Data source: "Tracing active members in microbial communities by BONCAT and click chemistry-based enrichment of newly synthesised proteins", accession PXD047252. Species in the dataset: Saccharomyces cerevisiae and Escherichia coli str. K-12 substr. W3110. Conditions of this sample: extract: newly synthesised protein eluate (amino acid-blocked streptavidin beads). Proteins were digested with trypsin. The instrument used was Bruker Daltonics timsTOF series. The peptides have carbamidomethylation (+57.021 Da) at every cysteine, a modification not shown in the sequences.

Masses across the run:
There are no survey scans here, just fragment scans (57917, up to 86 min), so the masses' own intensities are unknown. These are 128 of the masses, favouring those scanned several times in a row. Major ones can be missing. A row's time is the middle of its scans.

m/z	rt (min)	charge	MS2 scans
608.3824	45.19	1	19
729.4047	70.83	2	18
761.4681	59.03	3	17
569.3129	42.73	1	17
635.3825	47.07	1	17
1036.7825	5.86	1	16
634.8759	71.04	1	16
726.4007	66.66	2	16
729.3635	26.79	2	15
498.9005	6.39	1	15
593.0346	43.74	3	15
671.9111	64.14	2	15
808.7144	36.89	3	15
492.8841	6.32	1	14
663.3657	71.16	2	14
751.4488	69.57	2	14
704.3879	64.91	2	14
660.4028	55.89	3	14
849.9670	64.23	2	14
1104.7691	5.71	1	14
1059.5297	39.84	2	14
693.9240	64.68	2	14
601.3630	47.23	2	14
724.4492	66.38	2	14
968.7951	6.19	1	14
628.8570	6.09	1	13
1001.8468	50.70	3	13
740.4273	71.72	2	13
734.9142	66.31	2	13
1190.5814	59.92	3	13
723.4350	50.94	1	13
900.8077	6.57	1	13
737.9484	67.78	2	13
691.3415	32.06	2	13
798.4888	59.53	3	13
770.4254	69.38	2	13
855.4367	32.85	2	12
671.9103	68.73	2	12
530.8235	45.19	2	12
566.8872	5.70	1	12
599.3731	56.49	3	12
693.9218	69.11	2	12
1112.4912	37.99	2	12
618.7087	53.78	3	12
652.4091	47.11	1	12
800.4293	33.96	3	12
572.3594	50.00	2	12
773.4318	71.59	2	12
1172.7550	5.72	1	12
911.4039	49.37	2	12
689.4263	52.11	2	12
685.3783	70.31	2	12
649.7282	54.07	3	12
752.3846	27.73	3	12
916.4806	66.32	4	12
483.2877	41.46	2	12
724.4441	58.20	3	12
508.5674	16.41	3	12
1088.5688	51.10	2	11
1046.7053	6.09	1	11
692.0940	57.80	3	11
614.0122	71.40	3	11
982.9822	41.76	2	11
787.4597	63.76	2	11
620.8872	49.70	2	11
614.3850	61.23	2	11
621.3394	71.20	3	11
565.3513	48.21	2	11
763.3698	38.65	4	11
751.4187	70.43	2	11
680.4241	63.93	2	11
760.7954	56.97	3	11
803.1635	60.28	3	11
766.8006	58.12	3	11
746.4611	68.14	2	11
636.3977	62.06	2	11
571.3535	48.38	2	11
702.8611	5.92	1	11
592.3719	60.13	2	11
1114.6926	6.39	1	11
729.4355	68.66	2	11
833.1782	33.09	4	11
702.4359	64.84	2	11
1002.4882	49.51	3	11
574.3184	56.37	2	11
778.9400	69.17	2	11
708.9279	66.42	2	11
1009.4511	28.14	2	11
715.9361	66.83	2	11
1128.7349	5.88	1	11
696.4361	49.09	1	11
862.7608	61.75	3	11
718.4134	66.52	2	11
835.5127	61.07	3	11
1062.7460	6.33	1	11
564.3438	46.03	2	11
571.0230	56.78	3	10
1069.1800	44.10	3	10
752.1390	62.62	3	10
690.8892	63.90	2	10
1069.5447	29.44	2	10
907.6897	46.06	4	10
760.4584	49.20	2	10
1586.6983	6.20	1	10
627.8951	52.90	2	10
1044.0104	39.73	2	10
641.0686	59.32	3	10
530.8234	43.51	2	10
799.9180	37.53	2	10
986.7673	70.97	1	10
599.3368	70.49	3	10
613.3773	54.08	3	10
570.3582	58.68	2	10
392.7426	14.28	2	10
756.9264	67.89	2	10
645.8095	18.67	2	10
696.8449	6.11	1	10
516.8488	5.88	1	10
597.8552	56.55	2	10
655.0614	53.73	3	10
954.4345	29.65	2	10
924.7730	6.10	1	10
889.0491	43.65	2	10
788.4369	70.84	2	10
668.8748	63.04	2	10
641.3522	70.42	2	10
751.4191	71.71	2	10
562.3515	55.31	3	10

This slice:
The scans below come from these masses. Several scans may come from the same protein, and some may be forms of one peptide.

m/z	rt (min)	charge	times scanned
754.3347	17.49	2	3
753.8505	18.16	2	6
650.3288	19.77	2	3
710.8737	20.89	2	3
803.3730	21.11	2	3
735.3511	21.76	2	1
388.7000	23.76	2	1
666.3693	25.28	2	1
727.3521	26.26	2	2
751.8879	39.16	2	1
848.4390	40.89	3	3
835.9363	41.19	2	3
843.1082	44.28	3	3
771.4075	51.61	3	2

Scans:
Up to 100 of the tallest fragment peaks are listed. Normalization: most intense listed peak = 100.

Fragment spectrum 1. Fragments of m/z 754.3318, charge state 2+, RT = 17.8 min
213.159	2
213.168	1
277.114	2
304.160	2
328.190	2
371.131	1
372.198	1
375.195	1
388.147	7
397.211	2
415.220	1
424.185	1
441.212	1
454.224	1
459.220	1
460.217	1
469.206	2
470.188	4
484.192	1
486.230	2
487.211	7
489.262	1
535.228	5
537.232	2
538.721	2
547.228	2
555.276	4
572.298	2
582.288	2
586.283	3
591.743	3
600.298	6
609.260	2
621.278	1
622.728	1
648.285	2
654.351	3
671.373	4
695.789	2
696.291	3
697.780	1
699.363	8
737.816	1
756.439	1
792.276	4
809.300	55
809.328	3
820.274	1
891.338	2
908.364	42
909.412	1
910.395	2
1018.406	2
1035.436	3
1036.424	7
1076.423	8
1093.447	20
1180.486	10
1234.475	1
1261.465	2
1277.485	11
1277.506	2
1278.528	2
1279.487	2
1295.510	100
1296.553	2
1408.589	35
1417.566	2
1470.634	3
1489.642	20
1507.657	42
ID: VIN(deam)SGQVCNCAER
Assignment confidence: near certain
Source protein: Lactaldehyde dehydrogenase (aldA, P25553)
Fragment matches:
1295.51	y11
809.30	y6
1507.66	p
908.36	y7
1408.59	y12
1093.45	y9
1180.49	y10
1076.42	y9-NH3
699.36	b7
388.15	int N(deam)SGQ
1036.42	y8
600.30	b6
535.23	y4
671.37	a7
792.28	y6-NH3
696.29	y12-NH3++
572.30	a6
1018.41	y8-H2O
538.72	y9-NH3++
891.34	y7-NH3
397.21	b4-H2O
304.16	y2
582.29	b6-H2O
547.23	y9++
695.79	y12-H2O++
1277.51	y11-H2O
328.19	b3
213.16	b2
375.20	y3
454.22	b5-H2O
415.22	b4

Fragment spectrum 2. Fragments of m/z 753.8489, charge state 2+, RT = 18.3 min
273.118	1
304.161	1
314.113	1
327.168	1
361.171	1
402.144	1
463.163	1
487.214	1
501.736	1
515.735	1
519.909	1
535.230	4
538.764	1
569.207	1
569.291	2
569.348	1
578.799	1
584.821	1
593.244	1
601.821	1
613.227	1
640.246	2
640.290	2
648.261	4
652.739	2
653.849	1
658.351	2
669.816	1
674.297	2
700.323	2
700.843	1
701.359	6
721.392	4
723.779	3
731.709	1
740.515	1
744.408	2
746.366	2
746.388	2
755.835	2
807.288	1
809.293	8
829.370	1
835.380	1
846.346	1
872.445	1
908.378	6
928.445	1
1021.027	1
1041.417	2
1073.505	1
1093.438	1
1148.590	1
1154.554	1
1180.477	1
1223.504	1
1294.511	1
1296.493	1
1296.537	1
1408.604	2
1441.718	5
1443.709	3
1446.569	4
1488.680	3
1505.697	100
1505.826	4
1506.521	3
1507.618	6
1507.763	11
Relative to scan 1, this peptide measures about 0.97 Da lighter. The peaks in common include that scan's y2, y4, y6, y7, y9 and y10.
ID: VINSGQVCNCAER
Assignment confidence: very likely
Source protein: Lactaldehyde dehydrogenase (aldA, P25553)
Fragment matches:
809.29	y6
908.38	y7
535.23	y4
1093.44	y9
1294.51	y11
1180.48	y10
304.16	y2

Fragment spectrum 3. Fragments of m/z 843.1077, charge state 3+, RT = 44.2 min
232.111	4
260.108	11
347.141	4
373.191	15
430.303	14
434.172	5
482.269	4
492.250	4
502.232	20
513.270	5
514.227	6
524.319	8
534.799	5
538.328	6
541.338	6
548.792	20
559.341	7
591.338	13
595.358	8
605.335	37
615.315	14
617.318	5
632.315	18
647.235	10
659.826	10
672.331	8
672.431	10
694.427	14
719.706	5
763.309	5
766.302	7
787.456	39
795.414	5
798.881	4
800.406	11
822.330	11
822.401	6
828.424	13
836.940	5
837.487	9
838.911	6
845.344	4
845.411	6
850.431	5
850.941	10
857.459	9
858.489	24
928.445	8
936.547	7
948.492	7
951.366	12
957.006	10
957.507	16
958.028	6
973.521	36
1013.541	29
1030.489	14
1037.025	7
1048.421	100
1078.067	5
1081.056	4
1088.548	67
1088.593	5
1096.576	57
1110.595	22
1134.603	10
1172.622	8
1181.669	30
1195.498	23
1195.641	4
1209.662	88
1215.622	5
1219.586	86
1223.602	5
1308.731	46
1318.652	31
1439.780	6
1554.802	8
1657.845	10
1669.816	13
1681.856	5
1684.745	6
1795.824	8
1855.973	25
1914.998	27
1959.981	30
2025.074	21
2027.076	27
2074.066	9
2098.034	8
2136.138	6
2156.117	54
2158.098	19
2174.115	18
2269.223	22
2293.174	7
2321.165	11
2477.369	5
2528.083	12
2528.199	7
ID: VCLELGGKAPAIVMDDADLELAVK
Assignment confidence: near certain
Source protein: Lactaldehyde dehydrogenase (aldA, P25553)
Fragment matches:
1209.66	b12
1219.59	y11
1088.55	y10
1096.58	b11
1308.73	b13
787.46	y7
605.34	b12++
973.52	y9
1318.65	y12
1181.67	a12
1013.54	y20++
1855.97	y18
858.49	y8
548.79	b11++
502.23	b4
957.51	y19++ iso1
373.19	b3
430.30	y4
615.32	b5
1669.82	b16
260.11	b2
800.41	y15++
659.83	y12++
672.43	y6
1134.60	y22++
957.01	y19++
857.46	b8
1554.80	b15
672.33	b6
2098.03	b20
928.45	b18++
948.49	y19-NH3++
559.34	y5
541.34	y5-H2O
1439.78	b14
1078.07	y21++
513.27	b10++
232.11	a2

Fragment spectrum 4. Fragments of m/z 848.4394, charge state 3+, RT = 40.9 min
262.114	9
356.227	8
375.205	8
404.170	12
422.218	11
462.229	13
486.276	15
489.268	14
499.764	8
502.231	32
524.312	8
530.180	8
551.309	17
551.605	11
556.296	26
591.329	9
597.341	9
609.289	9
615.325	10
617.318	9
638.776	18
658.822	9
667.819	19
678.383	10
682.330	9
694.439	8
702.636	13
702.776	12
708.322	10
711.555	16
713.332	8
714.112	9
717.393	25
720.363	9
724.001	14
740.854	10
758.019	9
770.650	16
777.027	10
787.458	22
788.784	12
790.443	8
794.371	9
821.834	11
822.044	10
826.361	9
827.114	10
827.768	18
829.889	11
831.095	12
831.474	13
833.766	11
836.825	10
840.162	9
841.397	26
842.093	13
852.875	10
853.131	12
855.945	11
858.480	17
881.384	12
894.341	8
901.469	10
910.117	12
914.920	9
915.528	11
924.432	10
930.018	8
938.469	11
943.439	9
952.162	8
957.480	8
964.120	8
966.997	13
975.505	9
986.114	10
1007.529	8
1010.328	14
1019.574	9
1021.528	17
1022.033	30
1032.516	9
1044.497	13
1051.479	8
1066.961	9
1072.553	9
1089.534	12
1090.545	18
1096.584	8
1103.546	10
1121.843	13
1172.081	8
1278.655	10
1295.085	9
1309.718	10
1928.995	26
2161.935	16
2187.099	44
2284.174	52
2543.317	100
Relative to scan 3, the neutral mass is about 16.00 Da heavier. The peaks in common include that scan's b4, b5, b11, y7 and y8. Shifted by that mass, divided by the ion's charge: that scan's y12++ to 667.82, y20++ to 1021.53.
ID: VCLELGGKAPAIVM(ox)DDADLELAVK
Assignment confidence: very likely
Source protein: Lactaldehyde dehydrogenase (aldA, P25553)
Fragment matches:
2284.17	y22
502.23	b4
1022.03	y20++ iso1
1929.00	y19
787.46	y7
667.82	y12++
1021.53	y20++
858.48	y8
615.33	b5
609.29	y11-H2O++
658.82	y12-H2O++
1007.53	b10-H2O
1096.58	b11

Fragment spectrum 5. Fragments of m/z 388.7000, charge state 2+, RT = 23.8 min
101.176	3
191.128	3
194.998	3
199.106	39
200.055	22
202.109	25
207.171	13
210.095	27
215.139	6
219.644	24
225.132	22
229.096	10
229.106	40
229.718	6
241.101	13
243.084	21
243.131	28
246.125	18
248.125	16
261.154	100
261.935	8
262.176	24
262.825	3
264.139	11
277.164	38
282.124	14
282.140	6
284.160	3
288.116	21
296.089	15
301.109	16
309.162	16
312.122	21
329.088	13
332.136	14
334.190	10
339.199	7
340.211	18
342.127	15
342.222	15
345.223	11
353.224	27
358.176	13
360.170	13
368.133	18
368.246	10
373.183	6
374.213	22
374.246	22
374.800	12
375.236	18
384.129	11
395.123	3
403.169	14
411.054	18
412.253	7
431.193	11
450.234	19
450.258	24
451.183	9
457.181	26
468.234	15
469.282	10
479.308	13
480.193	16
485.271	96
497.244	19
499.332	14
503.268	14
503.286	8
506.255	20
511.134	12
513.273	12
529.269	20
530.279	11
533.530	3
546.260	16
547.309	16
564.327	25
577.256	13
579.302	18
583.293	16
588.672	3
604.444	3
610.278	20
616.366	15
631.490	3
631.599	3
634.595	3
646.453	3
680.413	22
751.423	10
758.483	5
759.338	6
ID: CLELGGK
Assignment confidence: very likely
Source protein: Lactaldehyde dehydrogenase (aldA, P25553)
Fragment matches:
261.15	y3
485.27	y5-H2O
374.25	y4
246.13	a2
616.37	y6
403.17	b3
503.29	y5

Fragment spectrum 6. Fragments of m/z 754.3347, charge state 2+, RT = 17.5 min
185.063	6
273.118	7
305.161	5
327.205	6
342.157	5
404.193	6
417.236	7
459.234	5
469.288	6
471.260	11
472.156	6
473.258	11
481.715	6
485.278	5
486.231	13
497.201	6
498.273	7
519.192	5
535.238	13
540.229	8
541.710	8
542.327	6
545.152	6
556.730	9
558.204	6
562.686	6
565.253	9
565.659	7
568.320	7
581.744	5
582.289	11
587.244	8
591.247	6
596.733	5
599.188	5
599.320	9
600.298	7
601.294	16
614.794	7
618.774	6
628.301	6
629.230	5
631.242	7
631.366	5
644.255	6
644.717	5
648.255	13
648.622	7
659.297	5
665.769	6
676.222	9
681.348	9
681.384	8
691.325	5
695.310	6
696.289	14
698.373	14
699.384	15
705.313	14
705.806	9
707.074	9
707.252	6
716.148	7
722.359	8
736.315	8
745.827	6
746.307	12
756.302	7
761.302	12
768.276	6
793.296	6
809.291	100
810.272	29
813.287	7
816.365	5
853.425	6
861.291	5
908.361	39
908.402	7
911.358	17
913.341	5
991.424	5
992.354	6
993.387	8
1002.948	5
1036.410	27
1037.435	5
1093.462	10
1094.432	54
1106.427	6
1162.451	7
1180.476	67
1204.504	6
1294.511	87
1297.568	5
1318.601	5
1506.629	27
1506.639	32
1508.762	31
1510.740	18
ID: VINSGQVCNCAER at M+1
Assignment confidence: likely
Other candidates: VIN(deam)SGQVCNCAER (long shot); VINSGQ(deam)VCNCAER (long shot)
Source protein: Lactaldehyde dehydrogenase (aldA, P25553)
Fragment matches (top candidate):
809.29	y6
1294.51	y11
1180.48	y10
908.36	y7
1036.41	y8
698.37	b7
535.24	y4
471.26	b5
582.29	b6-NH3
1093.46	y9
599.32	b6
681.35	b7-NH3
273.12	int SGQ
1162.45	y10-H2O
327.21	b3
695.31	y12-H2O++
581.74	y10-H2O++

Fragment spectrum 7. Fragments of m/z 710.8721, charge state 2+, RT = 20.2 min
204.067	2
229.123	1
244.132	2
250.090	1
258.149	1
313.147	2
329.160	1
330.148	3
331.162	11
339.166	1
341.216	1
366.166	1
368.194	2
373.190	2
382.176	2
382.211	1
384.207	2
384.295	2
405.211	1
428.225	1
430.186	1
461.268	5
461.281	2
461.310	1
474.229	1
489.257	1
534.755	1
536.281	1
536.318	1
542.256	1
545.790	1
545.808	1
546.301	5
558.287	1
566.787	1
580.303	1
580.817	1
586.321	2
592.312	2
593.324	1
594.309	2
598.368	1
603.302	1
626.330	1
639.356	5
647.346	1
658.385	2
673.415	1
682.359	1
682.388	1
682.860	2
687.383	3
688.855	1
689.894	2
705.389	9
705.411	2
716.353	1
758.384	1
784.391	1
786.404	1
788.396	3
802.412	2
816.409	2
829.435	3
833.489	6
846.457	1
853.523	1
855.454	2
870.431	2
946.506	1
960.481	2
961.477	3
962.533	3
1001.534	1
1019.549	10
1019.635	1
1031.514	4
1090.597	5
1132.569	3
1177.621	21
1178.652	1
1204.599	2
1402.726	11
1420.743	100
ID: GSVSAGEKIMATAAK
Assignment confidence: near certain
Source protein: Lactaldehyde dehydrogenase (aldA, P25553)
Fragment matches:
1420.74	p
1177.62	y12
331.16	b4
1019.55	y10
705.39	y7
833.49	y8
1090.60	y11
461.27	y5
1031.51	b11
687.38	y7-H2O
962.53	y9
829.44	b9
1132.57	b12
682.86	y14++ iso1
592.31	y6
244.13	b3
960.48	b10
313.15	b4-H2O
716.35	b8
566.79	b12++
682.36	y14++
545.81	y11++
1001.53	y10-H2O
580.30	y12-H2O++

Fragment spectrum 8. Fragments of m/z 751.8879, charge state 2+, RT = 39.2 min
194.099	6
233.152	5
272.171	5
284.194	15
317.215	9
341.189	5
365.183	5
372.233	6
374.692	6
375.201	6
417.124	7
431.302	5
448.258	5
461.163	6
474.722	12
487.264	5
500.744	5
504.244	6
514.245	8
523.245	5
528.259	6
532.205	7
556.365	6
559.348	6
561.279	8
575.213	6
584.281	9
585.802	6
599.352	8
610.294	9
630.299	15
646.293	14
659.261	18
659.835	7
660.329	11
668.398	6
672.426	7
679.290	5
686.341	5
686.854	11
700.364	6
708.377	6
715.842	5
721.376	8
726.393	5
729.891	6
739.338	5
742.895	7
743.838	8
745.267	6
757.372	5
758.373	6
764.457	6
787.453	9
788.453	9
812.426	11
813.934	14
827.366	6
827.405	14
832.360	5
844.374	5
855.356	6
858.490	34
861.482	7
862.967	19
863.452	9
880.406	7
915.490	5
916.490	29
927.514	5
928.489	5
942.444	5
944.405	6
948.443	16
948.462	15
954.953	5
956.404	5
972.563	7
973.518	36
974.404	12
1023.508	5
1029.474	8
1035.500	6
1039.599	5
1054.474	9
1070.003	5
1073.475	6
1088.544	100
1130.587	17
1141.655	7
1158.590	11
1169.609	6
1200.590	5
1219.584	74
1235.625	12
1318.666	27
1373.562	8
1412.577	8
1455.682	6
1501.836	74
Against scan 3, this peptide measures about 1024.54 Da lighter. The peaks in common include that scan's y6, y7, y8, y9, y10, y11, y12 and y12++. Moved by the same mass: scan 3's b13 to 284.19 (b3 here), b20 to 1073.48 (b10 here).
ID: AIVMDDADLELAVK
Assignment confidence: near certain
Source protein: Lactaldehyde dehydrogenase (aldA, P25553)
Fragment matches:
1088.54	y10
1219.58	y11
973.52	y9
858.49	y8
1318.67	y12
284.19	b3
317.22	y3
787.45	y7
610.29	y11++
659.84	y12++
417.12	int DDAD
742.90	p-H2O++
672.43	y6
1073.48	b10
559.35	y5
487.26	y9++

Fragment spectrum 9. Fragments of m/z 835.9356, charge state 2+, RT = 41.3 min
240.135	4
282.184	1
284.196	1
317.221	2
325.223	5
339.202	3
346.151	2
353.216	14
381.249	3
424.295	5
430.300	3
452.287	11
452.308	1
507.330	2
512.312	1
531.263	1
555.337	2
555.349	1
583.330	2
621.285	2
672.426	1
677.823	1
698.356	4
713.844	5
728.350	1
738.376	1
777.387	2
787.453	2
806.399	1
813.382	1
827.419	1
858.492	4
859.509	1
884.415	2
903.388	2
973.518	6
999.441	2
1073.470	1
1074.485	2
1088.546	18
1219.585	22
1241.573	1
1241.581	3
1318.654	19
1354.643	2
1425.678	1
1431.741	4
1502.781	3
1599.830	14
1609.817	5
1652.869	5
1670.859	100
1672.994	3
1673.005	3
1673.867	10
Compared with scan 8, the neutral mass is about 168.10 Da heavier. Shared peaks include that scan's y3, y6, y7, y8, y9, y10, y11 and y12. Moved by the same mass: that scan's b3 to 452.29 (b5 here), b10 to 1241.57 (b12 here).
ID: APAIVMDDADLELAVK
Assignment confidence: near certain
Source protein: Lactaldehyde dehydrogenase (aldA, P25553)
Fragment matches:
1670.86	p
1219.59	y11
1318.65	y12
1088.55	y10
353.22	b4
1599.83	y15
452.29	b5
973.52	y9
325.22	a4
858.49	y8
240.14	b3
1431.74	y13
698.36	b7
381.25	int PAIV
430.30	y4
1502.78	y14
583.33	b6
317.22	y3
884.42	b9
787.45	y7
1354.64	b13
999.44	b10
672.43	y6
284.20	int AIV
1241.57	b12
1425.68	b14
813.38	b8
827.42	p-NH3++

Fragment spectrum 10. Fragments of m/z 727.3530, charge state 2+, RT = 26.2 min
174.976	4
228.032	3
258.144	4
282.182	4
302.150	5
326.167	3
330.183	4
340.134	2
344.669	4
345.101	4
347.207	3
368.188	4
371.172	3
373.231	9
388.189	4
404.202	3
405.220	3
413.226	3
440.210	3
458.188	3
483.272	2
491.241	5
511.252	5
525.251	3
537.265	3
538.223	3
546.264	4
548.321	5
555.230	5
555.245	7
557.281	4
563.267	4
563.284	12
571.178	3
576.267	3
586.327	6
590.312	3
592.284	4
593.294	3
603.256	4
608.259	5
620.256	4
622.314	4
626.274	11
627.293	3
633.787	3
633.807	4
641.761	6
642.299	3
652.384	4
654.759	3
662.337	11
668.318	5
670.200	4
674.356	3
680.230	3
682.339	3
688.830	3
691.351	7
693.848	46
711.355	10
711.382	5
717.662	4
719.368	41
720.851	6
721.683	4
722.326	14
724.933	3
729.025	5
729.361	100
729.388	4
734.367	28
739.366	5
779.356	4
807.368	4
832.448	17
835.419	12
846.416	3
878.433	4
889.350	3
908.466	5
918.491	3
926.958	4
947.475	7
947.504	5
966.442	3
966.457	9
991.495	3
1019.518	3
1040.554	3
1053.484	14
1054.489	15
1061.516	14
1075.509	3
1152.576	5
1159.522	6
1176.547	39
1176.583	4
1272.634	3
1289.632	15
ID: VAMVSMTGSVSAGEK
Assignment confidence: very likely
Source protein: Lactaldehyde dehydrogenase (aldA, P25553)
Fragment matches:
734.37	y8
1054.49	y11 iso1
1053.48	y11
835.42	y9
966.46	y10
1152.58	y12
302.15	b3
491.24	y5
258.14	y2-H2O
642.30	y13++
590.31	y6
633.79	y13-NH3++

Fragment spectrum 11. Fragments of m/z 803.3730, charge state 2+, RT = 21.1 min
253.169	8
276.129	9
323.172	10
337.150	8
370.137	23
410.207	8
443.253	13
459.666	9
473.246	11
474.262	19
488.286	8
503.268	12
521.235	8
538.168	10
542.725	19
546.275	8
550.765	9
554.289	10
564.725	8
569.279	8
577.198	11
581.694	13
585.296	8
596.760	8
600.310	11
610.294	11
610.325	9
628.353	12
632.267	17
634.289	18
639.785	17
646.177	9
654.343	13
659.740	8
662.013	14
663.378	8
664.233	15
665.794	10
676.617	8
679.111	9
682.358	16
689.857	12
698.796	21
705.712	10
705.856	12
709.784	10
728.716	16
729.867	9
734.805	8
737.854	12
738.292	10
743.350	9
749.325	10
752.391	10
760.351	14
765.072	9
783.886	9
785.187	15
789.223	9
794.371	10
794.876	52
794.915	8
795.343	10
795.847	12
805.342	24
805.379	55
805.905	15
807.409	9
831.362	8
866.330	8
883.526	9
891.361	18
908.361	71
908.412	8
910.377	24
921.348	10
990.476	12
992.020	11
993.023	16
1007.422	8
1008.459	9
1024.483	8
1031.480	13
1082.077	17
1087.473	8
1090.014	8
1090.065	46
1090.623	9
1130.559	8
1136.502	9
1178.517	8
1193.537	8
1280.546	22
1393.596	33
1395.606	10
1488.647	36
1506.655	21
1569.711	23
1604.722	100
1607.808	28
Relative to scan 2, the neutral mass is about 99.05 Da heavier. Shifted by that mass: that scan's y4 to 634.29 (y5 here), y6 to 908.36 (y7 here), y7 to 1007.42 (y8 here).
ID: VINSGQVCNCAERV
Assignment confidence: near certain
Source protein: Lactaldehyde dehydrogenase (aldA, P25553)
Fragment matches:
908.36	y7
1488.65	b13
1393.60	y12
1506.66	y13
474.26	y4
634.29	y5
794.37	p-H2O++
596.76	y10++
1007.42	y8

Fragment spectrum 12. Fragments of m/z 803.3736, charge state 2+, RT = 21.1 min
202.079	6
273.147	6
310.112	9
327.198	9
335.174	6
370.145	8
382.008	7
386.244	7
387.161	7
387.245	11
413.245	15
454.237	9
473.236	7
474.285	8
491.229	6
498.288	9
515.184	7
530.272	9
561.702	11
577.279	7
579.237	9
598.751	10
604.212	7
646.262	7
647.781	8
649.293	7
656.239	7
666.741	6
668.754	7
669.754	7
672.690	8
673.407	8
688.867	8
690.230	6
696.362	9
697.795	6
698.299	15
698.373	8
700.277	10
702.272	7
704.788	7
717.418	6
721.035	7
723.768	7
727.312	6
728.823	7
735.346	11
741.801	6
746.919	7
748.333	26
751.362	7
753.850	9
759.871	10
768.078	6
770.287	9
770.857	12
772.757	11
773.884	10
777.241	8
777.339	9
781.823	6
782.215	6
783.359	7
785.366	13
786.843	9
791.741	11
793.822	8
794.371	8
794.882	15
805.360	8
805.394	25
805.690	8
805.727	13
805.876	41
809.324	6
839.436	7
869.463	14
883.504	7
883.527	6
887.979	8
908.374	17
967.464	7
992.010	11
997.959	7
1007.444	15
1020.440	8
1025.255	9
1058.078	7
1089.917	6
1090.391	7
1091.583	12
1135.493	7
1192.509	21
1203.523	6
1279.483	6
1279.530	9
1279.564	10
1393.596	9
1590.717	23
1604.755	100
Same precursor as scan 11 and at about the same time. The peaks in common include scan 11's y7, y8 and y12.
ID: VINSGQVCNCAERV
Assignment confidence: near certain
Source protein: Lactaldehyde dehydrogenase (aldA, P25553)
Fragment matches:
748.33	y6
1192.51	y10
908.37	y7
1007.44	y8
1279.56	y11
1393.60	y12
327.20	b3
454.24	b5-NH3
753.85	y13++
794.37	p-H2O++
698.37	b7
1135.49	y9
1203.52	b11

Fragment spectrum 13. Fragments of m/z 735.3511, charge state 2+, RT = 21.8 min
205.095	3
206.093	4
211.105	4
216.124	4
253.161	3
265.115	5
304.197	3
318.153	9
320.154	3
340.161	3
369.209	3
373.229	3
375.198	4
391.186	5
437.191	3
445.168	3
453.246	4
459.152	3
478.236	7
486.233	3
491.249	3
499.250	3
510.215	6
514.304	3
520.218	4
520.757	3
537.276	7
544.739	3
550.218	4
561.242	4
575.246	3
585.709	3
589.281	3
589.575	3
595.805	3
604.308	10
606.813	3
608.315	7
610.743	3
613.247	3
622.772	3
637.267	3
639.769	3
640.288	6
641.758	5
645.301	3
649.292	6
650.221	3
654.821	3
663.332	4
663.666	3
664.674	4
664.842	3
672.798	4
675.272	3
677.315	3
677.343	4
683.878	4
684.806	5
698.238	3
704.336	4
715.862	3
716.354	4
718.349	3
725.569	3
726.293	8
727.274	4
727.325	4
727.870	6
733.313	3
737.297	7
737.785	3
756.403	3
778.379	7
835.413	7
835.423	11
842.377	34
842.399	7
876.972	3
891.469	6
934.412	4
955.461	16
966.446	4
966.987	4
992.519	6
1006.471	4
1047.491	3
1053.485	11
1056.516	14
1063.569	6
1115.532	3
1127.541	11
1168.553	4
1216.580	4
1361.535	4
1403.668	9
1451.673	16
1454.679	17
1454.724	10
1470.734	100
Against scan 10, the neutral mass is about 16.00 Da heavier. Shared peaks include that scan's y5, y9, y10 and y11. Moved by the same mass: that scan's b3 to 318.15.
ID: VAM(ox)VSMTGSVSAGEK
Assignment confidence: very likely
Source protein: Lactaldehyde dehydrogenase (aldA, P25553)
Fragment matches:
1053.49	y11
318.15	b3
835.41	y9
716.35	y8-H2O
677.34	y7
966.45	y10
677.32	y14-NH3++
486.23	b5-H2O
491.25	y5

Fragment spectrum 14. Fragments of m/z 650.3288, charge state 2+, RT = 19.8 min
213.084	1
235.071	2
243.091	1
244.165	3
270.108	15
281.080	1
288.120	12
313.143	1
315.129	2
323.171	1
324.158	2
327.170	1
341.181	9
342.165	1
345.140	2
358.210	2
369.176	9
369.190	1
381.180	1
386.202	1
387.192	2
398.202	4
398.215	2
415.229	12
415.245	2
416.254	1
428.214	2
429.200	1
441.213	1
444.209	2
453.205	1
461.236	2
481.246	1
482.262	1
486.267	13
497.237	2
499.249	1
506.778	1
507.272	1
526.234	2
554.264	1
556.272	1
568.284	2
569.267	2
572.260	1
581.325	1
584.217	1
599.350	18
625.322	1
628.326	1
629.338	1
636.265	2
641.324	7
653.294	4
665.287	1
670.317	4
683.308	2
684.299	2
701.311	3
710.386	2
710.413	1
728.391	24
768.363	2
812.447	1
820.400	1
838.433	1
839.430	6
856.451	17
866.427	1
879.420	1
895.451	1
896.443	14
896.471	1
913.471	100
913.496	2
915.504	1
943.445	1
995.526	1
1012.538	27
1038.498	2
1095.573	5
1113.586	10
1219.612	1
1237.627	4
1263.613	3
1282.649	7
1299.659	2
ID: GETVGQELAGNPK
Assignment confidence: near certain
Source protein: Lactaldehyde dehydrogenase (aldA, P25553)
Fragment matches:
913.47	y9
1012.54	y10
728.39	y7
599.35	y6
856.45	y8
270.11	b3-H2O
896.44	y9-NH3
486.27	y5
288.12	b3
415.23	y4
1113.59	y11
341.18	y3-NH3
369.18	b4-H2O
641.32	p-H2O++
839.43	y8-NH3
1095.57	y11-H2O
398.20	y4-NH3
244.17	y2
701.31	b7
710.39	y7-H2O
315.13	int GQE
358.21	y3
387.19	b4
444.21	b5
1038.50	b11-H2O
683.31	b7-H2O
1299.66	p
428.21	int GQEL
554.26	b6-H2O
572.26	b6
386.20	int TVGQ
995.53	y10-NH3
838.43	y8-H2O
895.45	y9-H2O
506.78	y10++

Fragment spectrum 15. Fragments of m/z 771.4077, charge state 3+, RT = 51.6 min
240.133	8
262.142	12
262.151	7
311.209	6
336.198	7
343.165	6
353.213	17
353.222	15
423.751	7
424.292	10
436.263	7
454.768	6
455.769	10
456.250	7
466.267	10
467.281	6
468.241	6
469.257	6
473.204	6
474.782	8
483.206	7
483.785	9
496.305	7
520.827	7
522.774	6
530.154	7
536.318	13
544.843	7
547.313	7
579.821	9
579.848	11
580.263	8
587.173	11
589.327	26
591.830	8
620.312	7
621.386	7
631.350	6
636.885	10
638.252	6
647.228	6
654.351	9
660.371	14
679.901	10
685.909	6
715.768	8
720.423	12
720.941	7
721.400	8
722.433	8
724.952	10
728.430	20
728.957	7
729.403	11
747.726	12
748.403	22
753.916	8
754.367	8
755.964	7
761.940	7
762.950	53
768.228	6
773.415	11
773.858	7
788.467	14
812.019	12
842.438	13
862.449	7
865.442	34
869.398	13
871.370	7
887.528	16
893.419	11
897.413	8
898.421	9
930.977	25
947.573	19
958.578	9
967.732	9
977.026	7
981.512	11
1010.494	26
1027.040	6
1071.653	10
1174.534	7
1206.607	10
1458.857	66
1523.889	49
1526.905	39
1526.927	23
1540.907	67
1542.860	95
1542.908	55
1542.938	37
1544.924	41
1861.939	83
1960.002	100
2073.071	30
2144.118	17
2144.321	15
Against scan 9, this peptide measures about 641.34 Da heavier. The peaks in common include that scan's b3 and b4. Shifted by that mass: that scan's y3 to 958.58 (y9 here), y4 to 1071.65 (y10 here), y12 to 1960.00 (y18 here), y13 to 2073.07 (y19 here), y14 to 2144.12 (y20 here).
ID: APAIVMDDADLELAVKAIVDSR
Assignment confidence: near certain
Source protein: Lactaldehyde dehydrogenase (aldA, P25553)
Fragment matches:
1960.00	y18
865.44	y16++
2073.07	y19
589.33	y5
930.98	y17++
2144.12	y20
887.53	y8
353.22	b4
788.47	y7
660.37	y6
747.73	y21+++
1071.65	y10
958.58	y9
240.13	b3
262.15	y2
862.45	b17++

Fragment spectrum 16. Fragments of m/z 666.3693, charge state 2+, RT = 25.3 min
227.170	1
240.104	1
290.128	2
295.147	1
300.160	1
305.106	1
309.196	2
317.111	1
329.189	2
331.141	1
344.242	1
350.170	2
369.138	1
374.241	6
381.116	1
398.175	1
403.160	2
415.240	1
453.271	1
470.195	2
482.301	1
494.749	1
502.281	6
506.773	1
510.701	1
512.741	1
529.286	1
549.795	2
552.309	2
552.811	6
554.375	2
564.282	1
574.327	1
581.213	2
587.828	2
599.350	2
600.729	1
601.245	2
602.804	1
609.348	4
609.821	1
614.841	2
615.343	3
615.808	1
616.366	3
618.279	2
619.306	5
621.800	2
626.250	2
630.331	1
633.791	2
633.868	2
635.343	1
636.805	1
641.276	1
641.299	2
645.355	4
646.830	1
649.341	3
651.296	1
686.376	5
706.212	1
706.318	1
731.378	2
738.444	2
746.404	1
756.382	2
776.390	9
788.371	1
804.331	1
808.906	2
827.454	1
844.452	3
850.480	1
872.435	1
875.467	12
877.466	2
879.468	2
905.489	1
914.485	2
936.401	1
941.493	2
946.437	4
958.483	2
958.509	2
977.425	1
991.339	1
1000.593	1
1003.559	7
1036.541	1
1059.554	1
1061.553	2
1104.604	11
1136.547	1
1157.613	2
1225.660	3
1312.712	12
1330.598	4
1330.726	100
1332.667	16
Compared with scan 5, the neutral mass is about 555.34 Da heavier. The peaks in common include scan 5's y4 and y6. Shifted by that mass: that scan's b3 to 958.51 (b8 here).
ID: NITKVCLELGGK
Assignment confidence: near certain
Source protein: Lactaldehyde dehydrogenase (aldA, P25553)
Fragment matches:
875.47	y8
1104.60	y10
776.39	y7
1003.56	y9
552.81	y10++
502.28	y9++
374.24	y4
609.35	y11++
616.37	y6
958.51	b8
599.35	y6-NH3
941.49	b8-NH3
415.24	b7++

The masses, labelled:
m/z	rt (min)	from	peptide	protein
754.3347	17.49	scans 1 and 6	VIN(deam)SGQVCNCAER	aldA
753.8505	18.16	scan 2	VINSGQVCNCAER	aldA
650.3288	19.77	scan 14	GETVGQELAGNPK	aldA
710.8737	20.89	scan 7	GSVSAGEKIMATAAK	aldA
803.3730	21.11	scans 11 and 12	VINSGQVCNCAERV	aldA
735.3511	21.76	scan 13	VAM(ox)VSMTGSVSAGEK	aldA
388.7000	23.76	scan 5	CLELGGK	aldA
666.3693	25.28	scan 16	NITKVCLELGGK	aldA
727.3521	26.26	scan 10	VAMVSMTGSVSAGEK	aldA
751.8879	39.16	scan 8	AIVMDDADLELAVK	aldA
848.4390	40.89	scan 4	VCLELGGKAPAIVM(ox)DDADLELAVK	aldA
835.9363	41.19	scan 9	APAIVMDDADLELAVK	aldA
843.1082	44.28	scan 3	VCLELGGKAPAIVMDDADLELAVK	aldA
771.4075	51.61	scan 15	APAIVMDDADLELAVKAIVDSR	aldA

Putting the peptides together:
- Scans 1, 2, 3, 4, 5, 6, 7, 8, 9, 10, 11, 12, 13, 14, 15 and 16: 11 peptides of Lactaldehyde dehydrogenase (aldA, P25553). These scans cover residues 209-291 of its 479 residues.